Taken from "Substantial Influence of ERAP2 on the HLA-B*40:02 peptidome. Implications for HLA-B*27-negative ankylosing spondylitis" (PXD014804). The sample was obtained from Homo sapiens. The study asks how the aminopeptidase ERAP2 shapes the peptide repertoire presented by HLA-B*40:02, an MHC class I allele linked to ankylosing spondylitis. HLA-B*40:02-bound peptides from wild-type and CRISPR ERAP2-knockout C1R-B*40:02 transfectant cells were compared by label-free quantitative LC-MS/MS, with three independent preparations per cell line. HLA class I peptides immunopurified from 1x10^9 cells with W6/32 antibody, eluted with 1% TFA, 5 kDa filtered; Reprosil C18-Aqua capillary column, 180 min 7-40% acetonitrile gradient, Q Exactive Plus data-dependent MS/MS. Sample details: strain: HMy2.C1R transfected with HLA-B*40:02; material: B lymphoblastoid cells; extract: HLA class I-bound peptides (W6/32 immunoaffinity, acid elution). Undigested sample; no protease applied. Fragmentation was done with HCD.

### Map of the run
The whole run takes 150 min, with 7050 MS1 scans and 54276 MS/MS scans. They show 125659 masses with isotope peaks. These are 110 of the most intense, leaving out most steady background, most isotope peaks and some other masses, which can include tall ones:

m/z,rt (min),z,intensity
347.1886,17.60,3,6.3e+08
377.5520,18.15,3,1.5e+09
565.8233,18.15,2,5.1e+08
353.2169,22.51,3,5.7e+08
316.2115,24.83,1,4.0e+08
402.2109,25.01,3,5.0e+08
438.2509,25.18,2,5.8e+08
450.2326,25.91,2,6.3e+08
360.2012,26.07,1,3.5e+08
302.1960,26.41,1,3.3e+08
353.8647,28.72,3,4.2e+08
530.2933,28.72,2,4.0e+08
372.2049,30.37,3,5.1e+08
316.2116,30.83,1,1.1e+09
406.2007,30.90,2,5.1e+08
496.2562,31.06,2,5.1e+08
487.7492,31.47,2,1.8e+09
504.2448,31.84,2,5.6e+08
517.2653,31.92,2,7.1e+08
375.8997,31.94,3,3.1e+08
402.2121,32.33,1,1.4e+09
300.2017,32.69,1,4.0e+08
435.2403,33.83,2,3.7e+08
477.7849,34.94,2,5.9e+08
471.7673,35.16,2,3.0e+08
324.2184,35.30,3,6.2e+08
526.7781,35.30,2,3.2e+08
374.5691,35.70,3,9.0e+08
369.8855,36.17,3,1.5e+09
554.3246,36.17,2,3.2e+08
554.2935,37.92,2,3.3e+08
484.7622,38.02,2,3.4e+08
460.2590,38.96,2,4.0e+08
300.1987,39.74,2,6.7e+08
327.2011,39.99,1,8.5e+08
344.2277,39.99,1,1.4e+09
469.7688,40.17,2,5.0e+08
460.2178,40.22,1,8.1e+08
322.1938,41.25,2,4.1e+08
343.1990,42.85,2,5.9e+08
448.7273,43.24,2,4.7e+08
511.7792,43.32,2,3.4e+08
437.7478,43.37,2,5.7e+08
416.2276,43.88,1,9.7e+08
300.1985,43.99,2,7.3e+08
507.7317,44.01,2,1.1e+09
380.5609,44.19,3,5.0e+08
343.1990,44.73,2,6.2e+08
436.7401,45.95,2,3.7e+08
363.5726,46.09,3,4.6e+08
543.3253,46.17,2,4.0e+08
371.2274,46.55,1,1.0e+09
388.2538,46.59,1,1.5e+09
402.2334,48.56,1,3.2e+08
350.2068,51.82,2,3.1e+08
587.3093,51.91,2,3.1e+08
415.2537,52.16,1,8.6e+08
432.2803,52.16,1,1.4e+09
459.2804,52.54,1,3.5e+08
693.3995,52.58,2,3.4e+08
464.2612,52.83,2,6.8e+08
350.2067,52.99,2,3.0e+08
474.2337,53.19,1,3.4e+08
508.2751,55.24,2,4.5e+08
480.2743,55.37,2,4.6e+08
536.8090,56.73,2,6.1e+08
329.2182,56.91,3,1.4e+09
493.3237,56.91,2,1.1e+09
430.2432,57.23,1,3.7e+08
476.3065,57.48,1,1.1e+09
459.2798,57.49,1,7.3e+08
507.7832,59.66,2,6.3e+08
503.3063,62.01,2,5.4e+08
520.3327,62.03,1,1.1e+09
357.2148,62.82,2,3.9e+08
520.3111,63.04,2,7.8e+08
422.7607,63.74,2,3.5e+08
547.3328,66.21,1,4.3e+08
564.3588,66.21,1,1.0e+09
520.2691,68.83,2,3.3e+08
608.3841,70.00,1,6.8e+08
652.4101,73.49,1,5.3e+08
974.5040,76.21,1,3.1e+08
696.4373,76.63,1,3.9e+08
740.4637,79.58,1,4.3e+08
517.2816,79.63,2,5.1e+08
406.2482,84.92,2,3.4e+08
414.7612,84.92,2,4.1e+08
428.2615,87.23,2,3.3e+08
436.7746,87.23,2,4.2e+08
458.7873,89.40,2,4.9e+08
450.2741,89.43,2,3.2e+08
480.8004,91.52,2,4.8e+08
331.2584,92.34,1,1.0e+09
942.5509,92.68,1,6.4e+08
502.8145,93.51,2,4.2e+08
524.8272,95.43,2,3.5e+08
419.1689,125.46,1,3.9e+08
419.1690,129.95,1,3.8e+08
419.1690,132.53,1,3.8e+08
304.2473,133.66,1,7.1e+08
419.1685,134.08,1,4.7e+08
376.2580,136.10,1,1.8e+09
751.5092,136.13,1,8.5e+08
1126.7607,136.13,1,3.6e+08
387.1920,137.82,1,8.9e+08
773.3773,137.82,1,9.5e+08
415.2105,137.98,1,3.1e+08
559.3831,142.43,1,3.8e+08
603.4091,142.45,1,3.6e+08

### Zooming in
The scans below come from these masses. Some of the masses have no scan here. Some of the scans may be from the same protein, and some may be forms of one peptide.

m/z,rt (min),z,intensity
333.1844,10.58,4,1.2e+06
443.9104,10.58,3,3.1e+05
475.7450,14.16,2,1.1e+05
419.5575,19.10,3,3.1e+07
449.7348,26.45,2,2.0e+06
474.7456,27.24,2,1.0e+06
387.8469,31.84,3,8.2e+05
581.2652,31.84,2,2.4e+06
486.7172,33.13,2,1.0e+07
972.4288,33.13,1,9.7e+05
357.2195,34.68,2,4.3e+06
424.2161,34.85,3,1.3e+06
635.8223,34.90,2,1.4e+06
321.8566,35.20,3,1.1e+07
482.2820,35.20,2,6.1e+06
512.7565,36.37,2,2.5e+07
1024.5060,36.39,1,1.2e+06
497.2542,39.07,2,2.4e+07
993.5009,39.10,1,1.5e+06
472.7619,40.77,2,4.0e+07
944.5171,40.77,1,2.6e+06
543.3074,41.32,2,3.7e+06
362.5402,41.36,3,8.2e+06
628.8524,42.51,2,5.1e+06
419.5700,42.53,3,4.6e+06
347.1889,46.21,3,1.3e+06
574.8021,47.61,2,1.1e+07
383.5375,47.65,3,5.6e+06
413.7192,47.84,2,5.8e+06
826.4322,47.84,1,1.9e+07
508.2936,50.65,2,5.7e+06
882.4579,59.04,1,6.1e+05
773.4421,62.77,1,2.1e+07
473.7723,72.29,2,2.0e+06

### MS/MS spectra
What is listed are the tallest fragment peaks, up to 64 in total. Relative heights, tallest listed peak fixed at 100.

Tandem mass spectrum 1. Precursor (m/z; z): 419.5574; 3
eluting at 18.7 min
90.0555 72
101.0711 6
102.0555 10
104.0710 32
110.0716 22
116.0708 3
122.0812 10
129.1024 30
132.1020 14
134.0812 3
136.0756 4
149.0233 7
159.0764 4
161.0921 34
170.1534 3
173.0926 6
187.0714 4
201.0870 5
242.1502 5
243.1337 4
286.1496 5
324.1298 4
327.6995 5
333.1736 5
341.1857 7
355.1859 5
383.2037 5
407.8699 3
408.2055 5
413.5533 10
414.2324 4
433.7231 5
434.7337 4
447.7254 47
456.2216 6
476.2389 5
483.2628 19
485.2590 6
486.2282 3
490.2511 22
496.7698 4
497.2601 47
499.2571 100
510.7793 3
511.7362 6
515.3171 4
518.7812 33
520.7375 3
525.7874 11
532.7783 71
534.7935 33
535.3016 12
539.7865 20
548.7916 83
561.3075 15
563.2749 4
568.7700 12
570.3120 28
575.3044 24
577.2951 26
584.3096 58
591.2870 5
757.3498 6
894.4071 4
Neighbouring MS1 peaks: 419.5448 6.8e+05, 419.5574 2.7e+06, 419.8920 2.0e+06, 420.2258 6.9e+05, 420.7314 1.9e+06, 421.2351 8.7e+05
Peptide call: unknown

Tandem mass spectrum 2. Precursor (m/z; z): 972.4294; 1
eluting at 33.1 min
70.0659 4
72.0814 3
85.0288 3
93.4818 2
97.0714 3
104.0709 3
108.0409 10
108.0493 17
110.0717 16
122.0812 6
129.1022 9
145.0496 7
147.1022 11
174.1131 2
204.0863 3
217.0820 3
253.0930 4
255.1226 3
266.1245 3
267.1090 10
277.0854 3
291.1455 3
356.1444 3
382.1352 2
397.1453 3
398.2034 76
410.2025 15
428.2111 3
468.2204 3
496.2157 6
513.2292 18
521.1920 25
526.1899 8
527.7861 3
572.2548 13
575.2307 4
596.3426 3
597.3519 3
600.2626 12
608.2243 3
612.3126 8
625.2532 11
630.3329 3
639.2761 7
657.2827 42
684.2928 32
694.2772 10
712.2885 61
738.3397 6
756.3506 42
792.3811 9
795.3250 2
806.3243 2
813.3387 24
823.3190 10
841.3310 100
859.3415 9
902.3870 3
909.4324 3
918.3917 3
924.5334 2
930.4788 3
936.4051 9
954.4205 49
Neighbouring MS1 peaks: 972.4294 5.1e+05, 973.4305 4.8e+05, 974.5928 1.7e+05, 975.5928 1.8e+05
Peptide call: SEVGSDHEL, probability 99%
Protein: Cyclin-dependent kinase 5 activator 1 (CDK5R1, Q15078)
Peak annotations: immonium V at 72.0814; immonium H at 110.0717; b2+ at 217.0820; DH internal at 253.0930; HE internal at 267.1090; DHE internal at 382.1352; GSDH internal at 397.1453; y3+ at 398.2034; y4+ at 513.2292; b6+ at 575.2307; y5+ at 600.2626; y6-H2O+ at 639.2761; y6+ at 657.2827; a7+ at 684.2928; b7-H2O+ at 694.2772; b7+ at 712.2885; y7-H2O+ at 738.3397; y7+ at 756.3506; a8+ at 813.3387; b8-H2O+ at 823.3190; b8+ at 841.3310; precursor-H2O+ at 954.4205

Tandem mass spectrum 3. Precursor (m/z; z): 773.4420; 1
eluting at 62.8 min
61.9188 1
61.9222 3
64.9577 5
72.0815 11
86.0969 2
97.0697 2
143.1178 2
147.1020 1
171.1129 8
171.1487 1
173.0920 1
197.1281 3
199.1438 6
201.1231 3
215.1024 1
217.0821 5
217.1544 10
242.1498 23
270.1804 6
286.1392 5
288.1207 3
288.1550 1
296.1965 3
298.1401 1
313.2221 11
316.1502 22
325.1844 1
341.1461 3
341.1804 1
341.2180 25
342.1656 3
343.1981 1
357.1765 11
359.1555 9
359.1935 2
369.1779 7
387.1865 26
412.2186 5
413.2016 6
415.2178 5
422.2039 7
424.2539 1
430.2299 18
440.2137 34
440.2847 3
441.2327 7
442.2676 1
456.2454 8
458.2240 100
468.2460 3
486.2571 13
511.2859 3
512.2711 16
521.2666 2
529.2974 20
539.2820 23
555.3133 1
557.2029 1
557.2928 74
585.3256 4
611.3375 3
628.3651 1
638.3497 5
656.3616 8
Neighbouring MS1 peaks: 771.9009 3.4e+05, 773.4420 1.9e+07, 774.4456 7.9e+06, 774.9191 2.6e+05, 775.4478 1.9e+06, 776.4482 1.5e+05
Peptide call: TDVAAVVV, probability 95%
Protein: Sortilin-related receptor (SORL1, Q92673)
Peak annotations: immonium V at 72.0815; VA-CO internal at 143.1178; VA internal at 171.1129; y2-H2O+ at 199.1438; DV internal at 215.1024; b2+ at 217.0821; y2+ at 217.1544; VAA internal at 242.1498; AVV internal at 270.1804; DVA internal at 286.1392; a3+ at 288.1550; b3+ at 316.1502; VAAV internal at 341.2180; DVAA internal at 357.1765; a4+ at 359.1935; b4-H2O+ at 369.1779; b4+ at 387.1865; a5+ at 430.2299; b5-H2O+ at 440.2137; b5+ at 458.2240; a6+ at 529.2974; b6-H2O+ at 539.2820; b6+ at 557.2928; a7+ at 628.3651; b7-H2O+ at 638.3497; b7+ at 656.3616

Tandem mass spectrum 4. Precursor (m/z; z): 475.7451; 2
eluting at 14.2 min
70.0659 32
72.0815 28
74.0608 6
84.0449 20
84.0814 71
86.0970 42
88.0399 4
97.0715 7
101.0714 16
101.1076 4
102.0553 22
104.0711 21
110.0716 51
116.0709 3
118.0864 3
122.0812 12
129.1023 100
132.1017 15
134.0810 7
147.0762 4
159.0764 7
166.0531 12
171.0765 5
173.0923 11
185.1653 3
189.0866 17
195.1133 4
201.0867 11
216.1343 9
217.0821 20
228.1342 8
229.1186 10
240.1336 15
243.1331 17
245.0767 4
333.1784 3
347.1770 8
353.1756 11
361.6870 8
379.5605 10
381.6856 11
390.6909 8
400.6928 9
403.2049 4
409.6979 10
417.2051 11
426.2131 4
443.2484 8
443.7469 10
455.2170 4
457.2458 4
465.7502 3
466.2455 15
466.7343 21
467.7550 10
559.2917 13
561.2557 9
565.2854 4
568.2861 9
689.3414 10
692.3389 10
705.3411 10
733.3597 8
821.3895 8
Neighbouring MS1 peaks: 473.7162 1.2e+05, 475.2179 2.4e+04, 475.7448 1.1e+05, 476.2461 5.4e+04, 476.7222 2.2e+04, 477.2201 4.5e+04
Peptide call: not identified

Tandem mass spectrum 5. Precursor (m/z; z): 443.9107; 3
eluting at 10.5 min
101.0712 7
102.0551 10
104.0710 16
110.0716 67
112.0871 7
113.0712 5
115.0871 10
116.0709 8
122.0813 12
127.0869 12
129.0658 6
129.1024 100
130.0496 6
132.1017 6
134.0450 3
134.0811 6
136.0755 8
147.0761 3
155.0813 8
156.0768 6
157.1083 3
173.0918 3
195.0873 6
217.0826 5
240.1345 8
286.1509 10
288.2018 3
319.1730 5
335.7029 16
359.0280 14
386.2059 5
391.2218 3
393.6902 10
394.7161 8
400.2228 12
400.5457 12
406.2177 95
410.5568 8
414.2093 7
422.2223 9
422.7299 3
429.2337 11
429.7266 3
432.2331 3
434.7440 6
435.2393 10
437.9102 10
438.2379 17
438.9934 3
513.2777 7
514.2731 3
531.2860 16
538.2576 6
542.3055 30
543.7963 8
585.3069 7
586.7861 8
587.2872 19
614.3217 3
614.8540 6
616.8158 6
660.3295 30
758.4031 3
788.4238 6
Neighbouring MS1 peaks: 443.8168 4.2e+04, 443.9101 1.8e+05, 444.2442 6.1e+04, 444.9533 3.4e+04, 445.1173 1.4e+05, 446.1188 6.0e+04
Peptide call: REQKKENERI, probability 99%
Protein: SWI/SNF-related matrix-associated actin-dependent regulator of chromatin subfamily A member 4 (SMARCA4, P51532)
Peak annotations: immonium Q at 101.0712; immonium E at 102.0551; immonium R-NH3 at 112.0871; y1+ at 132.1017; b2+ at 286.1509; y2+ at 288.2018; b5++ at 335.7029; y6-NH3++ at 386.2059; b6-H2O++ at 391.2218; y6++ at 394.7161; b6++ at 400.2228; b3+ at 414.2093; precursor-H2O+++ at 437.9102; precursor-NH3+++ at 438.2379; y4-H2O+ at 513.2777; y4+ at 531.2860; b4+ at 542.3055; y5+ at 660.3295; y6+ at 788.4238

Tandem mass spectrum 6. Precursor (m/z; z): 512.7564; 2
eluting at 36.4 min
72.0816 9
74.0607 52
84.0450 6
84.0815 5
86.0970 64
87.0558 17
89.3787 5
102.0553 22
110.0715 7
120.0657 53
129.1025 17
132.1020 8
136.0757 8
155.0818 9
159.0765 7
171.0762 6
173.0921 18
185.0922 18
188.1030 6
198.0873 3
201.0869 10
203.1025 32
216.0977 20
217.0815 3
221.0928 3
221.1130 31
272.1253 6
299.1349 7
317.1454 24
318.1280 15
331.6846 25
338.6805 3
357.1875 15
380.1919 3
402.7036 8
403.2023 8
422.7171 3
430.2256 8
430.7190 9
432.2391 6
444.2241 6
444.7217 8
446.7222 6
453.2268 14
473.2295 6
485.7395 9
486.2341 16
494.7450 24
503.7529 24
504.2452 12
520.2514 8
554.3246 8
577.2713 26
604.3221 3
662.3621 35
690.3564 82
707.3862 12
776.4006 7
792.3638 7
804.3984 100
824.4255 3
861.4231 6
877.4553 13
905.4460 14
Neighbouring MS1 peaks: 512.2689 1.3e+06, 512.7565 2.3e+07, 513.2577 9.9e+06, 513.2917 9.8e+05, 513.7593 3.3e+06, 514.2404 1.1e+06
Peptide call: AERYGINTT, probability 99%
Protein: Transgelin-2 (TAGLN2, P37802)
Peak annotations: immonium T at 74.0607; immonium E-H2O at 84.0450; immonium L/I at 86.0970; immonium N at 87.0558; y1-H2O+ at 102.0553; y1+ at 120.0657; immonium Y at 136.0757; a2+ at 173.0921; NT-CO internal at 188.1030; NT-H2O internal at 198.0873; b2+ at 201.0869; y2-H2O+ at 203.1025; NT internal at 216.0977; YG internal at 221.0928; y2+ at 221.1130; y3-H2O+ at 317.1454; y3-NH3+ at 318.1280; b3+ at 357.1875; b7++ at 402.7036; b7++ 13C at 403.2023; y4-H2O+ at 430.2256; b8-H2O++ at 444.2241; b8++ at 453.2268; precursor-H2O++ at 503.7529; precursor-NH3++ at 504.2452; b4+ at 520.2514; b5+ at 577.2713; a6+ at 662.3621; b6+ at 690.3564; a7+ at 776.4006; b7+ at 804.3984; y7+ at 824.4255; a8+ at 877.4553; b8+ at 905.4460

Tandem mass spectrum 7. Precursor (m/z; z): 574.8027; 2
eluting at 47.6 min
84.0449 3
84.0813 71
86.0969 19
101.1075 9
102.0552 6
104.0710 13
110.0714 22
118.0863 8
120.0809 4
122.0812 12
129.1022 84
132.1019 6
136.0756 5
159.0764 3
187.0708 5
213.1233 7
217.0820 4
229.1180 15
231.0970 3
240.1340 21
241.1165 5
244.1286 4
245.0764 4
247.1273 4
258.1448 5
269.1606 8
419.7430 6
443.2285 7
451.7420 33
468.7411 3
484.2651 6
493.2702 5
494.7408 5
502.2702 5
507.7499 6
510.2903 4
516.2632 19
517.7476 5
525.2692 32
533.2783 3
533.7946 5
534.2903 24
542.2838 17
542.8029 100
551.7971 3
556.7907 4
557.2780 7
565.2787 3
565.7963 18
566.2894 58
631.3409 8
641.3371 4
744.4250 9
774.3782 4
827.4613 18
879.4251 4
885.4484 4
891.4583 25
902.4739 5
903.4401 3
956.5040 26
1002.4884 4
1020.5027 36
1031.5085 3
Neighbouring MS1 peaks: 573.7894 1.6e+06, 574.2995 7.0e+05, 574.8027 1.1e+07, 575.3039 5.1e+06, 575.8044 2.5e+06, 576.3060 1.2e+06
Peptide call: KEM[Oxidation]IRLDEV, probability 99%
Protein: Short transient receptor potential channel 4-associated protein (TRPC4AP, Q8TEL6)
Peak annotations: immonium E-H2O at 84.0449; immonium K-NH3 at 84.0813; immonium L/I at 86.0969; a1+ at 101.1075; immonium E at 102.0552; y1+ at 118.0863; y2-H2O+ at 229.1180; b2-H2O+ at 240.1340; b2-NH3+ at 241.1165; y2+ at 247.1273; b2+ at 258.1448; b7-NH3++ at 443.2285; b7++ at 451.7420; b8-NH3++ at 507.7499; b8++ at 516.2632; precursor-CH4SO++ at 542.8029; precursor-H2O++ at 565.7963; precursor-NH3++ at 566.2894; y5+ at 631.3409; y6+ at 744.4250; y7-CH4SO+ at 827.4613; b7-NH3+ at 885.4484; y7+ at 891.4583; b7+ at 902.4739; y8-CH4SO+ at 956.5040; y8-H2O+ at 1002.4884; y8+ at 1020.5027

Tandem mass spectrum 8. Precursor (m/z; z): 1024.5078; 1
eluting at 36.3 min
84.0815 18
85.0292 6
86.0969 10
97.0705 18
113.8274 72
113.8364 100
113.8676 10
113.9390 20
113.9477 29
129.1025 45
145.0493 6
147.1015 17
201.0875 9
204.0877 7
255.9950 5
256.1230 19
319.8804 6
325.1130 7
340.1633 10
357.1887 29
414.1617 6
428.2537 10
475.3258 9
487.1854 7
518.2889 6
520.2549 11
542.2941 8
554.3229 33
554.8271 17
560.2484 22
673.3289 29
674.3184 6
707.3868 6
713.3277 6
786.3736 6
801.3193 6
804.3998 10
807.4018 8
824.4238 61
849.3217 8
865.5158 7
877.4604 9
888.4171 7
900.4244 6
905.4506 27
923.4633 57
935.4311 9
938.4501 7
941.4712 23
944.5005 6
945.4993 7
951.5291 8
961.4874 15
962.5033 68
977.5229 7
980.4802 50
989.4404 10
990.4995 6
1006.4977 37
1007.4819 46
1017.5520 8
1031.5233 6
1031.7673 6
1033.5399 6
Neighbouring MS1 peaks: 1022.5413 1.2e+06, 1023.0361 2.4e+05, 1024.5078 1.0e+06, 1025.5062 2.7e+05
Same neutral mass as scan 6, in a different charge state and at about the same time. Shared peaks include that scan's b2+, b3+, b4+, b7+, b8+ and y7+.
Peptide call: AERYGINTT, probability 99%
Protein: Transgelin-2 (TAGLN2, P37802)
Peak annotations: immonium L/I at 86.0969; b2+ at 201.0875; b3+ at 357.1887; b4+ at 520.2549; b5-NH3+ at 560.2484; b6-NH3+ at 673.3289; b7+ at 804.3998; y7-NH3+ at 807.4018; y7+ at 824.4238; a8+ at 877.4604; b8-NH3+ at 888.4171; b8+ at 905.4506; precursor-H2O+ at 1006.4977; precursor-NH3+ at 1007.4819

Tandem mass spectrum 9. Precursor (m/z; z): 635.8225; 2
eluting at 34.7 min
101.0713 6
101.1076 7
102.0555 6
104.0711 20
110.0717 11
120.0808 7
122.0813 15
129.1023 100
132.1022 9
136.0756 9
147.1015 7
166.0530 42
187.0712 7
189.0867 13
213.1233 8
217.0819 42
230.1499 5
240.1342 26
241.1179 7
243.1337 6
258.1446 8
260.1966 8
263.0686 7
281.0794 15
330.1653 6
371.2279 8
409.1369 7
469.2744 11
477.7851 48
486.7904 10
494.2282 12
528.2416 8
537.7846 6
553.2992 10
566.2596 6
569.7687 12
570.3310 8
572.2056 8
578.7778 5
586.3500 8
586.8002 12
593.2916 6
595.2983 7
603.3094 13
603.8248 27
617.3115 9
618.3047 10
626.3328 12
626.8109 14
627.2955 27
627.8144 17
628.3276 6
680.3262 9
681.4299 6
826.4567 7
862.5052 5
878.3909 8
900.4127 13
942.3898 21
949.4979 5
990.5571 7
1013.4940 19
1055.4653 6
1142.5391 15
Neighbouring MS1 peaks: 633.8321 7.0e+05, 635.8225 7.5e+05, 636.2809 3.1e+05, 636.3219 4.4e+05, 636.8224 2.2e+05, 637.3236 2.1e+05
Peptide call: KEISKLYQDM[Oxidation], probability 99%
Protein: Coiled-coil domain-containing protein 152 (CCDC152, Q4G0S7)
Peak annotations: immonium Q at 101.0713; a1+ at 101.1076; immonium E at 102.0555; immonium Y at 136.0756; y1+ at 166.0530; y2-CH4SO+ at 217.0819; a2+ at 230.1499; b2-H2O+ at 240.1342; b2-NH3+ at 241.1179; b2+ at 258.1446; y2-H2O+ at 263.0686; y2+ at 281.0794; EIS internal at 330.1653; b3+ at 371.2279; y3+ at 409.1369; b9++ at 553.2992; y4+ at 572.2056; b5+ at 586.3500; precursor-CH4SO++ at 603.8248; precursor-H2O++ at 626.8109; b6-H2O+ at 681.4299; b7+ at 862.5052; y7+ at 900.4127; y8-CH4SO+ at 949.4979; b8+ at 990.5571; y8+ at 1013.4940; y9+ at 1142.5391

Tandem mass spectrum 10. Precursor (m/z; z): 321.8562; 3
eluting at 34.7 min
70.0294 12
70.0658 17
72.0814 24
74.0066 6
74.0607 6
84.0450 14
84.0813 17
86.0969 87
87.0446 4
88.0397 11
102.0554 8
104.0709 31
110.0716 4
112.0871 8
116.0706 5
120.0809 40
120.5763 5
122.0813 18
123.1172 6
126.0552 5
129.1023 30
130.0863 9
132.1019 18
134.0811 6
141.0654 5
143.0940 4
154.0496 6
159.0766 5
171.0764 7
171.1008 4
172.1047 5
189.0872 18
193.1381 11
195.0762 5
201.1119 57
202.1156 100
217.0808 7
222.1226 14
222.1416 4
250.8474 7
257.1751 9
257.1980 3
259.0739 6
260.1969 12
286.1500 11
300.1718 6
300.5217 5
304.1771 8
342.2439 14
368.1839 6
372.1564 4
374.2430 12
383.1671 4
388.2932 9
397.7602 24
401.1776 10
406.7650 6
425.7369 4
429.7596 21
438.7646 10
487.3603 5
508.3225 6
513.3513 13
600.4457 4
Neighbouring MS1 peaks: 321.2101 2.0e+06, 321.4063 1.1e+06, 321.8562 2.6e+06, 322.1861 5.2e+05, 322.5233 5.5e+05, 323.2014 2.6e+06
Peptide call: SEM[Oxidation]LVKKL, probability 99%
Protein: Kinesin light chain 2 (KLC2, Q9H0B6)
Peak annotations: immonium V at 72.0814; immonium E-H2O at 84.0450; immonium K-NH3 at 84.0813; immonium L/I at 86.0969; immonium E at 102.0554; y1+ at 132.1019; a2+ at 189.0872; b2+ at 217.0808; y2+ at 260.1969; precursor-CH4SO+++ at 300.5217; y6-CH4SO++ at 342.2439; y6++ at 374.2430; y3+ at 388.2932; y7-CH4SO++ at 406.7650; y7-H2O++ at 429.7596; y7++ at 438.7646; y4+ at 487.3603; y5+ at 600.4457

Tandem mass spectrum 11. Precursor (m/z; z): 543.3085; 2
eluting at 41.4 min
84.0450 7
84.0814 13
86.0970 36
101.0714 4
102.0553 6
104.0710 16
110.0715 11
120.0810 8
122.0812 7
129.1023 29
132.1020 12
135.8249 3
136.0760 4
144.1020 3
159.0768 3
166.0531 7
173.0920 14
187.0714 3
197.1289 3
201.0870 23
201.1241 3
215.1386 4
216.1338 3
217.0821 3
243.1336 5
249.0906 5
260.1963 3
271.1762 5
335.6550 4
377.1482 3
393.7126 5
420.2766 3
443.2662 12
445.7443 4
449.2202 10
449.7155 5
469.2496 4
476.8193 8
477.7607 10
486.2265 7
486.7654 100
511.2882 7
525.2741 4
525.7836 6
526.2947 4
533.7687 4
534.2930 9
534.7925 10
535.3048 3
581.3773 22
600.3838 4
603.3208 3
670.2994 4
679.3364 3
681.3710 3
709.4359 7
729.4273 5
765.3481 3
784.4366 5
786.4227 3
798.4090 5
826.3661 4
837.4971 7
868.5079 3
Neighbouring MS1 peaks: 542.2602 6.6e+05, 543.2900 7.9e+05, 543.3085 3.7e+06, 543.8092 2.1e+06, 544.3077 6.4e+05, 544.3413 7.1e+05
Peptide call: AEREQALRL, probability 99%
Protein: Coiled-coil domain-containing protein 22 (CCDC22, O60826)
Peak annotations: immonium E-H2O at 84.0450; immonium L/I at 86.0970; immonium Q at 101.0714; immonium E at 102.0553; y1+ at 132.1020; a2+ at 173.0920; b2+ at 201.0870; y2-NH3+ at 271.1762; y7++ at 443.2662; b8-NH3++ at 469.2496; b8++ at 477.7607; b4+ at 486.2265; precursor-NH3++ at 534.7925; y5+ at 600.3838; y6+ at 729.4273; b7+ at 798.4090; y7-NH3+ at 868.5079

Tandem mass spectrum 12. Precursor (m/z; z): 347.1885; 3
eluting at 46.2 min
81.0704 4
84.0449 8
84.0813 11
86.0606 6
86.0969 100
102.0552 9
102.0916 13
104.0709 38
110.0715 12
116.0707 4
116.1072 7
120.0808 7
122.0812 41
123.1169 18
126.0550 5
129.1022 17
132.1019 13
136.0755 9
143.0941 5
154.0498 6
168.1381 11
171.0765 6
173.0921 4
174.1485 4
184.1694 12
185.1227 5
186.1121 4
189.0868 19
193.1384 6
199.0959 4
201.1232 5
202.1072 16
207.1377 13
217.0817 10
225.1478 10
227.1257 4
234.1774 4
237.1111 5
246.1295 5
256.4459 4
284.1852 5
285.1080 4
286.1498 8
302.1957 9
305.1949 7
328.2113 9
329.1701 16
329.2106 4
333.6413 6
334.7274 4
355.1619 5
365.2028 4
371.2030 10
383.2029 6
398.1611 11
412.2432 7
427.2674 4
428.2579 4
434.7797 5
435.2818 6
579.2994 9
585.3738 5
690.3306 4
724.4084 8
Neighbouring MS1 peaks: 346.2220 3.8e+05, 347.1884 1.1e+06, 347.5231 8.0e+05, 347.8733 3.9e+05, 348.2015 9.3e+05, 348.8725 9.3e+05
Peptide call: SEVDARHII, probability 95%
Protein: SWI/SNF-related matrix-associated actin-dependent regulator of chromatin subfamily A member 4 (SMARCA4, P51532)
Peak annotations: immonium E-H2O at 84.0449; immonium L/I at 86.0969; immonium E at 102.0552; immonium H at 110.0715; y1+ at 132.1019; a2+ at 189.0868; b2+ at 217.0817; y5++ at 305.1949; ARH internal at 365.2028; y7++ at 412.2432; y6+ at 724.4084

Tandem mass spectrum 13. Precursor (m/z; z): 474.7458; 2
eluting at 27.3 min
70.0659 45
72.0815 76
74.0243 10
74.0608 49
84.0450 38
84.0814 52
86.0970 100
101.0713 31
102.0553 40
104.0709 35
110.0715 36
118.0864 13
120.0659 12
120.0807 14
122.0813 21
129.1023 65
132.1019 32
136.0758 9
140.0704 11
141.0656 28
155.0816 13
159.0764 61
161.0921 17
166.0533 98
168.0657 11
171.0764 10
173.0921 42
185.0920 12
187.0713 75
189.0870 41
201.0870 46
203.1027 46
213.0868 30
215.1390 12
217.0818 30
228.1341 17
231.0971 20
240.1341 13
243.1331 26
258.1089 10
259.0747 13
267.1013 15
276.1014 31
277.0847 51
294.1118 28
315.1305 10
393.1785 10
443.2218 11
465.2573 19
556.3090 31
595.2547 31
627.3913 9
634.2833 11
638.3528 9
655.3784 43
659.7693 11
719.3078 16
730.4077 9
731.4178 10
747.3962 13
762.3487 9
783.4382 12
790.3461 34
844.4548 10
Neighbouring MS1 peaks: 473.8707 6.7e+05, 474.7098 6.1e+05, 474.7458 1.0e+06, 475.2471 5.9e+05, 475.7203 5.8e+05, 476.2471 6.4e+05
Peptide call: KENALVQM[Oxidation], probability 95%
Protein: Polypyrimidine tract-binding protein 3 (PTBP3, O95758) (or a close relative)
Peak annotations: immonium V at 72.0815; immonium E-H2O at 84.0450; immonium K-NH3 at 84.0814; immonium L/I at 86.0970; immonium Q at 101.0713; immonium E at 102.0553; y1+ at 166.0533; b2-H2O+ at 240.1341; y2-H2O+ at 276.1014; y2-NH3+ at 277.0847; y2+ at 294.1118; ENA internal at 315.1305; y3+ at 393.1785; b4+ at 443.2218; b5+ at 556.3090; b6-NH3+ at 638.3528; b6+ at 655.3784; b7+ at 783.4382

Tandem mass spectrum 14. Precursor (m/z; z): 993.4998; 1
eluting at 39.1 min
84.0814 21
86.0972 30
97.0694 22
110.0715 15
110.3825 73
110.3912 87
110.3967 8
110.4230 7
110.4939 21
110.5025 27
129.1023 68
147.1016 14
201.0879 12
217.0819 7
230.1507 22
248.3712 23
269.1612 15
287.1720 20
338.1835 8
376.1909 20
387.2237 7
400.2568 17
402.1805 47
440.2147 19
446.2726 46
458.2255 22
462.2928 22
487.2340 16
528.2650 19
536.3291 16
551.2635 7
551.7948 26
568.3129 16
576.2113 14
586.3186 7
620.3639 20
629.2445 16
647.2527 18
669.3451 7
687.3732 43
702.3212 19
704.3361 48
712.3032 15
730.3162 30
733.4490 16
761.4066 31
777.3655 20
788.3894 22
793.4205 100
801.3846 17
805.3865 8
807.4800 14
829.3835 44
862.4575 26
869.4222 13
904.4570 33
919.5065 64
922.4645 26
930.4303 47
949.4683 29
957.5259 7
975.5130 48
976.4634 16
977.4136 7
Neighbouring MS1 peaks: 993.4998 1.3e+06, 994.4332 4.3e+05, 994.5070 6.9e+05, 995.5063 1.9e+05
Peptide call: AEFAERTVA, probability 99%
Protein: Tropomyosin alpha-4 chain (TPM4, P67936)
Peak annotations: b2+ at 201.0879; y4+ at 446.2726; b6+ at 704.3361; y7+ at 793.4205; b7+ at 805.3865; b8+ at 904.4570; y8+ at 922.4645

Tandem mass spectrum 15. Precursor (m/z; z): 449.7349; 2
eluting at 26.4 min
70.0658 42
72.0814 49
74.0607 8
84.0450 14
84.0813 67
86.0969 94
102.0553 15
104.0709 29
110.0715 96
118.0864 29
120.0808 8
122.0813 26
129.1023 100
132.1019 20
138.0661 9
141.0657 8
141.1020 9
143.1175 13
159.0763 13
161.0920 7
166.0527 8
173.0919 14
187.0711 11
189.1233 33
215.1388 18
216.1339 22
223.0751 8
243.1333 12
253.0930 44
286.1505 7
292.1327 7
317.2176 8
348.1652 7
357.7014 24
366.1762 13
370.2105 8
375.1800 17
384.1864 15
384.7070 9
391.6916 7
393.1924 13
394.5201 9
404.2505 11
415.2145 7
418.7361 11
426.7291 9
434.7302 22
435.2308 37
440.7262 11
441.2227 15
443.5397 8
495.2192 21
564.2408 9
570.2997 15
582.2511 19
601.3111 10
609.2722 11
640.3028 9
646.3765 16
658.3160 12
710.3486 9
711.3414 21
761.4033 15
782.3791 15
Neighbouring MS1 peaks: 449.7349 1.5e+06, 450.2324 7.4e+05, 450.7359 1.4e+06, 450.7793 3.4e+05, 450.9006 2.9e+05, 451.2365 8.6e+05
Peptide call: HDIESKGL, probability 95%
Protein: Nitric oxide synthase 3 (NOS3, P29474)
Peak annotations: immonium E-H2O at 84.0450; immonium K-NH3 at 84.0813; immonium L/I at 86.0969; immonium E at 102.0553; immonium H at 110.0715; y1+ at 132.1019; y2+ at 189.1233; b2+ at 253.0930; y3+ at 317.2176; b3-H2O+ at 348.1652; b3+ at 366.1762; b7-H2O++ at 375.1800; b7++ at 384.1864; y4+ at 404.2505; precursor-H2O++ at 440.7262; precursor-NH3++ at 441.2227; b4+ at 495.2192; b5-H2O+ at 564.2408; b5+ at 582.2511; y6+ at 646.3765; b6+ at 710.3486; y7+ at 761.4033

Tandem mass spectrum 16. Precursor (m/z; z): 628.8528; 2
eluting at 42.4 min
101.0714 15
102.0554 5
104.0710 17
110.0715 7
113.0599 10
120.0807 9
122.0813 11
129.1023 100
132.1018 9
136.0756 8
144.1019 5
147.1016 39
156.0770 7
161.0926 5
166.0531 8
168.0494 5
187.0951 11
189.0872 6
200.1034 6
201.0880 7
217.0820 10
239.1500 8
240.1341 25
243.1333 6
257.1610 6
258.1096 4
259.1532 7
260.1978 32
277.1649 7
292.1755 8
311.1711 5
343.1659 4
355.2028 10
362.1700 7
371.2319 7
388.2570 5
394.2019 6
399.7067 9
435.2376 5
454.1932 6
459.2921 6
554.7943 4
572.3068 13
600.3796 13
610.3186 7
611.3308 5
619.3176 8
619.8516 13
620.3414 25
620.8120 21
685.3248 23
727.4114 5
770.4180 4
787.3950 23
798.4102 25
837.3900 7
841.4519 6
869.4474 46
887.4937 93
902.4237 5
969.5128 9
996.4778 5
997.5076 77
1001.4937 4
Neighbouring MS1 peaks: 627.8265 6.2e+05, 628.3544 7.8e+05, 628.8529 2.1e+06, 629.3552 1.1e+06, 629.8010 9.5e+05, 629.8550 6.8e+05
Peptide call: REAQAELAQKL, probability 99%
Protein: NEDD4-binding protein 3 (N4BP3, O15049)
Peak annotations: immonium Q at 101.0714; immonium E at 102.0554; y1+ at 132.1018; y2+ at 260.1978; b6++ at 343.1659; y3-NH3+ at 371.2319; y3+ at 388.2570; b7++ at 399.7067; y4+ at 459.2921; b10-NH3++ at 554.7943; precursor-H2O++ at 619.8516; precursor-NH3++ at 620.3414; b6+ at 685.3248; a7+ at 770.4180; b7+ at 798.4102; a8+ at 841.4519; b8+ at 869.4474; a9+ at 969.5128; b9+ at 997.5076

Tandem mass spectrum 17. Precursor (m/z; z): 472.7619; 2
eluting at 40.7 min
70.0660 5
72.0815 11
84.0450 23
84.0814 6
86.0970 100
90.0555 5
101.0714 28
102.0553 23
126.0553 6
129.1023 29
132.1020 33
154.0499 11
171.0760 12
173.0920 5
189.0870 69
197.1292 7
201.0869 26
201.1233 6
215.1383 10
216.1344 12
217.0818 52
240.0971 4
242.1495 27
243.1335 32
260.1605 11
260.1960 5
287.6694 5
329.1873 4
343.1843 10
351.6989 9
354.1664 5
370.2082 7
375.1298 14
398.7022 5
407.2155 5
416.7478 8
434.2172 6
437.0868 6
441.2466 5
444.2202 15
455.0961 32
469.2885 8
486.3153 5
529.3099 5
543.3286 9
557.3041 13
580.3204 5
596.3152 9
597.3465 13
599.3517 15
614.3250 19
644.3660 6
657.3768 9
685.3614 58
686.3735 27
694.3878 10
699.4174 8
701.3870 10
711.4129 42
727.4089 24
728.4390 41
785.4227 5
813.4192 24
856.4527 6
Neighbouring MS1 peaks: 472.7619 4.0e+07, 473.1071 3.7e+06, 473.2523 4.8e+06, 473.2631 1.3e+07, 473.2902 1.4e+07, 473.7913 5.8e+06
Peptide call: SEARIQQL, probability 95%
Protein: SUN domain-containing protein 2 (SUN2, Q9UH99)
Peak annotations: immonium E-H2O at 84.0450; immonium L/I at 86.0970; immonium Q at 101.0714; immonium E at 102.0553; y1+ at 132.1020; EA-CO internal at 173.0920; a2+ at 189.0870; EA internal at 201.0869; b2+ at 217.0818; y2-H2O+ at 242.1495; y2-NH3+ at 243.1335; y2+ at 260.1605; b6++ at 343.1843; y3-H2O+ at 370.2082; b7-NH3++ at 398.7022; b7++ at 407.2155; b4+ at 444.2202; ARIQ internal at 469.2885; a5+ at 529.3099; b5+ at 557.3041; b6+ at 685.3614; y6-NH3+ at 711.4129; y6+ at 728.4390; a7+ at 785.4227; b7+ at 813.4192

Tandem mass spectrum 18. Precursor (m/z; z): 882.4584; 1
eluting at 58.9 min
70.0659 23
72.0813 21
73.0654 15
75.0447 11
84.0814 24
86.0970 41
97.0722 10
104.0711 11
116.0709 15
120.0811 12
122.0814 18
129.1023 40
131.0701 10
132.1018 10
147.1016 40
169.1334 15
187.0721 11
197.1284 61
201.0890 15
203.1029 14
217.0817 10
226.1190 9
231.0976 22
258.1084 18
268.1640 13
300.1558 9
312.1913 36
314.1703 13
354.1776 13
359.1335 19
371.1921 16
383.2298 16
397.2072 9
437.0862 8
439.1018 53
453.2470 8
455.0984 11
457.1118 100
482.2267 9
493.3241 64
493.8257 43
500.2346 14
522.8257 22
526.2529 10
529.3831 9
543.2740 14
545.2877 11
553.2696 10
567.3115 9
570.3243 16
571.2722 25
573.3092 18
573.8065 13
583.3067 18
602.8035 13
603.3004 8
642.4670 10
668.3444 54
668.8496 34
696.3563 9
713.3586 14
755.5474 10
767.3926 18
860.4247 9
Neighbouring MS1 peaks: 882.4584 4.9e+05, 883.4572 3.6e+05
Peptide call: AELGEAPVP, probability 95%
Protein: Splicing factor 1 (SF1, Q15637)
Peak annotations: immonium P at 70.0659; immonium V at 72.0813; immonium L/I at 86.0970; y1+ at 116.0709; y2-H2O+ at 197.1284; b2+ at 201.0890; GEA internal at 258.1084; APV internal at 268.1640; ELG internal at 300.1558; y3+ at 312.1913; b3+ at 314.1703; b4+ at 371.1921; y4+ at 383.2298; EAPV internal at 397.2072; b5-H2O+ at 482.2267; b5+ at 500.2346; a6+ at 543.2740; b6+ at 571.2722; b8+ at 767.3926

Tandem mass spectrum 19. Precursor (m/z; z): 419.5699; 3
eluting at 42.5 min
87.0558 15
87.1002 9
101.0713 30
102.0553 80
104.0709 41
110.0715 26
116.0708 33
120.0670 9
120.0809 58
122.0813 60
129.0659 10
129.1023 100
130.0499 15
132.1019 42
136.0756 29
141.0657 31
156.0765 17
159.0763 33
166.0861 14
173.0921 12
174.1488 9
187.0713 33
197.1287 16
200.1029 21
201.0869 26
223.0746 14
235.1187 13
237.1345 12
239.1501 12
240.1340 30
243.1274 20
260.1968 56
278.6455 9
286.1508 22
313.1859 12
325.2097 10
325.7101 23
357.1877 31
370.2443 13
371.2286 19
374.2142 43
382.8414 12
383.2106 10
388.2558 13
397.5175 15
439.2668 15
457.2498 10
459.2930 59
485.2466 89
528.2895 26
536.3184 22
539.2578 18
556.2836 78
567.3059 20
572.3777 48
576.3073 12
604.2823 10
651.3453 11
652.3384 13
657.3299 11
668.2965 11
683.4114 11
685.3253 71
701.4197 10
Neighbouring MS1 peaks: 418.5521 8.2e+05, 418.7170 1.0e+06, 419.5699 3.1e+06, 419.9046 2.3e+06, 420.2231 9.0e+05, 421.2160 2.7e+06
Same neutral mass as scan 16, in a different charge state and at about the same time. Recurring here: scan 16's b6+, y1+, y2+, y3+ and y4+.
Peptide call: REAQAELAQKL, probability 99%
Protein: NEDD4-binding protein 3 (N4BP3, O15049)
Peak annotations: immonium Q at 101.0713; immonium E at 102.0553; y1+ at 132.1019; b4++ at 243.1274; y2+ at 260.1968; b5++ at 278.6455; b2+ at 286.1508; LAQ internal at 313.1859; b3+ at 357.1877; y3-H2O+ at 370.2443; y3-NH3+ at 371.2286; y3+ at 388.2558; a4+ at 457.2498; y4+ at 459.2930; b4+ at 485.2466; a5+ at 528.2895; b5-NH3+ at 539.2578; b5+ at 556.2836; y5+ at 572.3777; a6+ at 657.3299; b6-NH3+ at 668.2965; y6-H2O+ at 683.4114; b6+ at 685.3253; y6+ at 701.4197

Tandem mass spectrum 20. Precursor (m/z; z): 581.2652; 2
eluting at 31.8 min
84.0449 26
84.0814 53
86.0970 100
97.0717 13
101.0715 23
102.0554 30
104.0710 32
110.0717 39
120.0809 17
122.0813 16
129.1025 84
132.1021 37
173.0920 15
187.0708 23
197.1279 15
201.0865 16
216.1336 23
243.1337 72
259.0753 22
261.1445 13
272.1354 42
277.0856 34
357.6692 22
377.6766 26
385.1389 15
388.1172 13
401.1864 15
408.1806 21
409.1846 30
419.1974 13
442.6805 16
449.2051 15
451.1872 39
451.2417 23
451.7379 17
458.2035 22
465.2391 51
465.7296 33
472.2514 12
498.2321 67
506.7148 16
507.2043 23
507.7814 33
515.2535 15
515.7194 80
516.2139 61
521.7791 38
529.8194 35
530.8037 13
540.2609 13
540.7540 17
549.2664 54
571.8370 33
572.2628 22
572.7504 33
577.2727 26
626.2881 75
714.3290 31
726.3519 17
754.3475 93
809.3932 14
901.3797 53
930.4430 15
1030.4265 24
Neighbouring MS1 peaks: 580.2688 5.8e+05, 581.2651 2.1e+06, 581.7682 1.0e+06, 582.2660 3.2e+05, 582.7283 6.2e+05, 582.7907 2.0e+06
Peptide call: RDPEQQM[Oxidation]EL, probability 99%
Protein: Low-density lipoprotein receptor class A domain-containing protein 4 (LDLRAD4, O15165)
Peak annotations: immonium E-H2O at 84.0449; immonium L/I at 86.0970; immonium Q at 101.0715; immonium E at 102.0554; y1+ at 132.1021; y2-H2O+ at 243.1337; M[Oxidation]E-H2O internal at 259.0753; y2+ at 261.1445; b2+ at 272.1354; M[Oxidation]E internal at 277.0856; b6++ at 377.6766; y3+ at 408.1806; b7-NH3++ at 442.6805; b4+ at 498.2321; b8-H2O++ at 506.7148; b8-NH3++ at 507.2043; b8++ at 515.7194; precursor-CH4SO++ at 549.2664; precursor-H2O++ at 572.2628; precursor-NH3++ at 572.7504; b5+ at 626.2881; a6+ at 726.3519; b6+ at 754.3475; b7+ at 901.3797; b8+ at 1030.4265

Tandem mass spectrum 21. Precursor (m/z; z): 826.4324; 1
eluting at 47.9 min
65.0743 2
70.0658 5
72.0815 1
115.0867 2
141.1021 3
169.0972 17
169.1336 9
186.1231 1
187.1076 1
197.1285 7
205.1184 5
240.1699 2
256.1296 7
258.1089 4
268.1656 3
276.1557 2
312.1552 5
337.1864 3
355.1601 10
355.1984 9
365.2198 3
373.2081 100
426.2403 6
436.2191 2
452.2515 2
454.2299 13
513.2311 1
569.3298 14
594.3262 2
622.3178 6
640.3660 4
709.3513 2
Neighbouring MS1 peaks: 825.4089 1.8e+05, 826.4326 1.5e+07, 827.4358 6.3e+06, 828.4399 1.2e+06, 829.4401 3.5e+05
Peptide call: GEAPVPASV, probability 99%
Protein: Splicing factor 1 (SF1, Q15637)
Peak annotations: immonium P at 70.0658; immonium V at 72.0815; AP-CO internal at 141.1021; AP internal at 169.0972; PV-CO internal at 169.1336; y2-H2O+ at 187.1076; PV internal at 197.1285; y2+ at 205.1184; PAS internal at 256.1296; b3+ at 258.1089; APV internal at 268.1656; y3+ at 276.1557; b4+ at 355.1601; y4-H2O+ at 355.1984; APVP internal at 365.2198; y4+ at 373.2081; b5-H2O+ at 436.2191; PVPAS internal at 452.2515; b5+ at 454.2299; y6+ at 569.3298; a7+ at 594.3262; b7+ at 622.3178; y7+ at 640.3660; b8+ at 709.3513

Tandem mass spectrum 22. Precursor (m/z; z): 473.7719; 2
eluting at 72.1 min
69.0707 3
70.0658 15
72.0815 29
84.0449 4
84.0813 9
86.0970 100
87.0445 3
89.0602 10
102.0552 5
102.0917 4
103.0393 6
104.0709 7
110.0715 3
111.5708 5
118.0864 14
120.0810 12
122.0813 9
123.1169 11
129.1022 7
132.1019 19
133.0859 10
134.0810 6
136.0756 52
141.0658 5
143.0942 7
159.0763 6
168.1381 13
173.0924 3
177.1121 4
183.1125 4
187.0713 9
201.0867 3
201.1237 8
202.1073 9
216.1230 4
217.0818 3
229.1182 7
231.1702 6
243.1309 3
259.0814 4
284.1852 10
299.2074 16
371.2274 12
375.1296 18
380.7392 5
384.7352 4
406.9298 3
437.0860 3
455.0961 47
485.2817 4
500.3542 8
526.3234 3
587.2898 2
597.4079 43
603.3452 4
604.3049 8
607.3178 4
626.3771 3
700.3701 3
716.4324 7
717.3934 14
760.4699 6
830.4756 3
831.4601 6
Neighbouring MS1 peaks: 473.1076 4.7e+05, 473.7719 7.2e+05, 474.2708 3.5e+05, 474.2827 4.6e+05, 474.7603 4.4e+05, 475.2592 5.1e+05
Peptide call: ADYPLRVL, probability 98%
Protein: Density-regulated protein (DENR, O43583)
Peak annotations: immonium P at 70.0658; immonium V at 72.0815; immonium L/I at 86.0970; y1+ at 132.1019; immonium Y at 136.0756; a2+ at 159.0763; b2+ at 187.0713; y2+ at 231.1702; y5++ at 299.2074; y6++ at 380.7392; y4+ at 500.3542; y5+ at 597.4079; y6+ at 760.4699

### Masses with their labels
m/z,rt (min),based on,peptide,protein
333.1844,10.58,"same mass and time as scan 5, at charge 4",REQKKENERI,SMARCA4
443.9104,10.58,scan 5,REQKKENERI,SMARCA4
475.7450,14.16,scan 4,unlabelled,-
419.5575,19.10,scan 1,unlabelled,-
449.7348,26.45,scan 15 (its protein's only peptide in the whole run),HDIESKGL,NOS3 (rests on one peptide)
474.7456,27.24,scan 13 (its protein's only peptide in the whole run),KENALVQM[Oxidation],PTBP3 (or a close relative) (rests on one peptide)
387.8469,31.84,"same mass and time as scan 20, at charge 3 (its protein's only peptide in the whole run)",RDPEQQM[Oxidation]EL,LDLRAD4 (rests on one peptide)
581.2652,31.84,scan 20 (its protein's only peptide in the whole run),RDPEQQM[Oxidation]EL,LDLRAD4 (rests on one peptide)
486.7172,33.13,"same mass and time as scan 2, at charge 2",SEVGSDHEL,CDK5R1
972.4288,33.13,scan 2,SEVGSDHEL,CDK5R1
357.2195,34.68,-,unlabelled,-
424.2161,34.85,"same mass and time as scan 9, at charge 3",KEISKLYQDM[Oxidation],CCDC152
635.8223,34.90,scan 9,KEISKLYQDM[Oxidation],CCDC152
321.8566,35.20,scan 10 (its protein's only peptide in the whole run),SEM[Oxidation]LVKKL,KLC2 (rests on one peptide)
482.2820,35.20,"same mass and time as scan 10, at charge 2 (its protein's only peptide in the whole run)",SEM[Oxidation]LVKKL,KLC2 (rests on one peptide)
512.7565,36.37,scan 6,AERYGINTT,TAGLN2
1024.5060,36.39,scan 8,AERYGINTT,TAGLN2
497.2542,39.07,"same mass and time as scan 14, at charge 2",AEFAERTVA,TPM4
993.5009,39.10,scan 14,AEFAERTVA,TPM4
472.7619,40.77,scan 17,SEARIQQL,SUN2
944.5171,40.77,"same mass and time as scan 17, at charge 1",SEARIQQL,SUN2
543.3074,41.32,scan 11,AEREQALRL,CCDC22
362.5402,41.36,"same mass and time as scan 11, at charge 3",AEREQALRL,CCDC22
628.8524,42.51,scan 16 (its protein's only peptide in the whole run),REAQAELAQKL,N4BP3 (rests on one peptide)
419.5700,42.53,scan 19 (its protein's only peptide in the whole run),REAQAELAQKL,N4BP3 (rests on one peptide)
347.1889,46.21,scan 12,SEVDARHII,SMARCA4
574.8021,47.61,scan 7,KEM[Oxidation]IRLDEV,TRPC4AP
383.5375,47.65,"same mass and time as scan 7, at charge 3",KEM[Oxidation]IRLDEV,TRPC4AP
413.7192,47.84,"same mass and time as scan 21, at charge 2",GEAPVPASV,SF1
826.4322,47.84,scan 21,GEAPVPASV,SF1
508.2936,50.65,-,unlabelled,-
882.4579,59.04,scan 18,AELGEAPVP,SF1
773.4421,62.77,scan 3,TDVAAVVV,SORL1
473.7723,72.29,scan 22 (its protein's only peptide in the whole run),ADYPLRVL,DENR (rests on one peptide)

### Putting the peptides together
- Scans 5 and 12: 2 peptides of SWI/SNF-related matrix-associated actin-dependent regulator of chromatin subfamily A member 4 (SMARCA4, P51532). These scans cover residues 513-522 and 699-707 of its 1647 residues.
- Scans 18 and 21: 2 peptides of Splicing factor 1 (SF1, Q15637). These scans cover residues 318-329 of its 639 residues.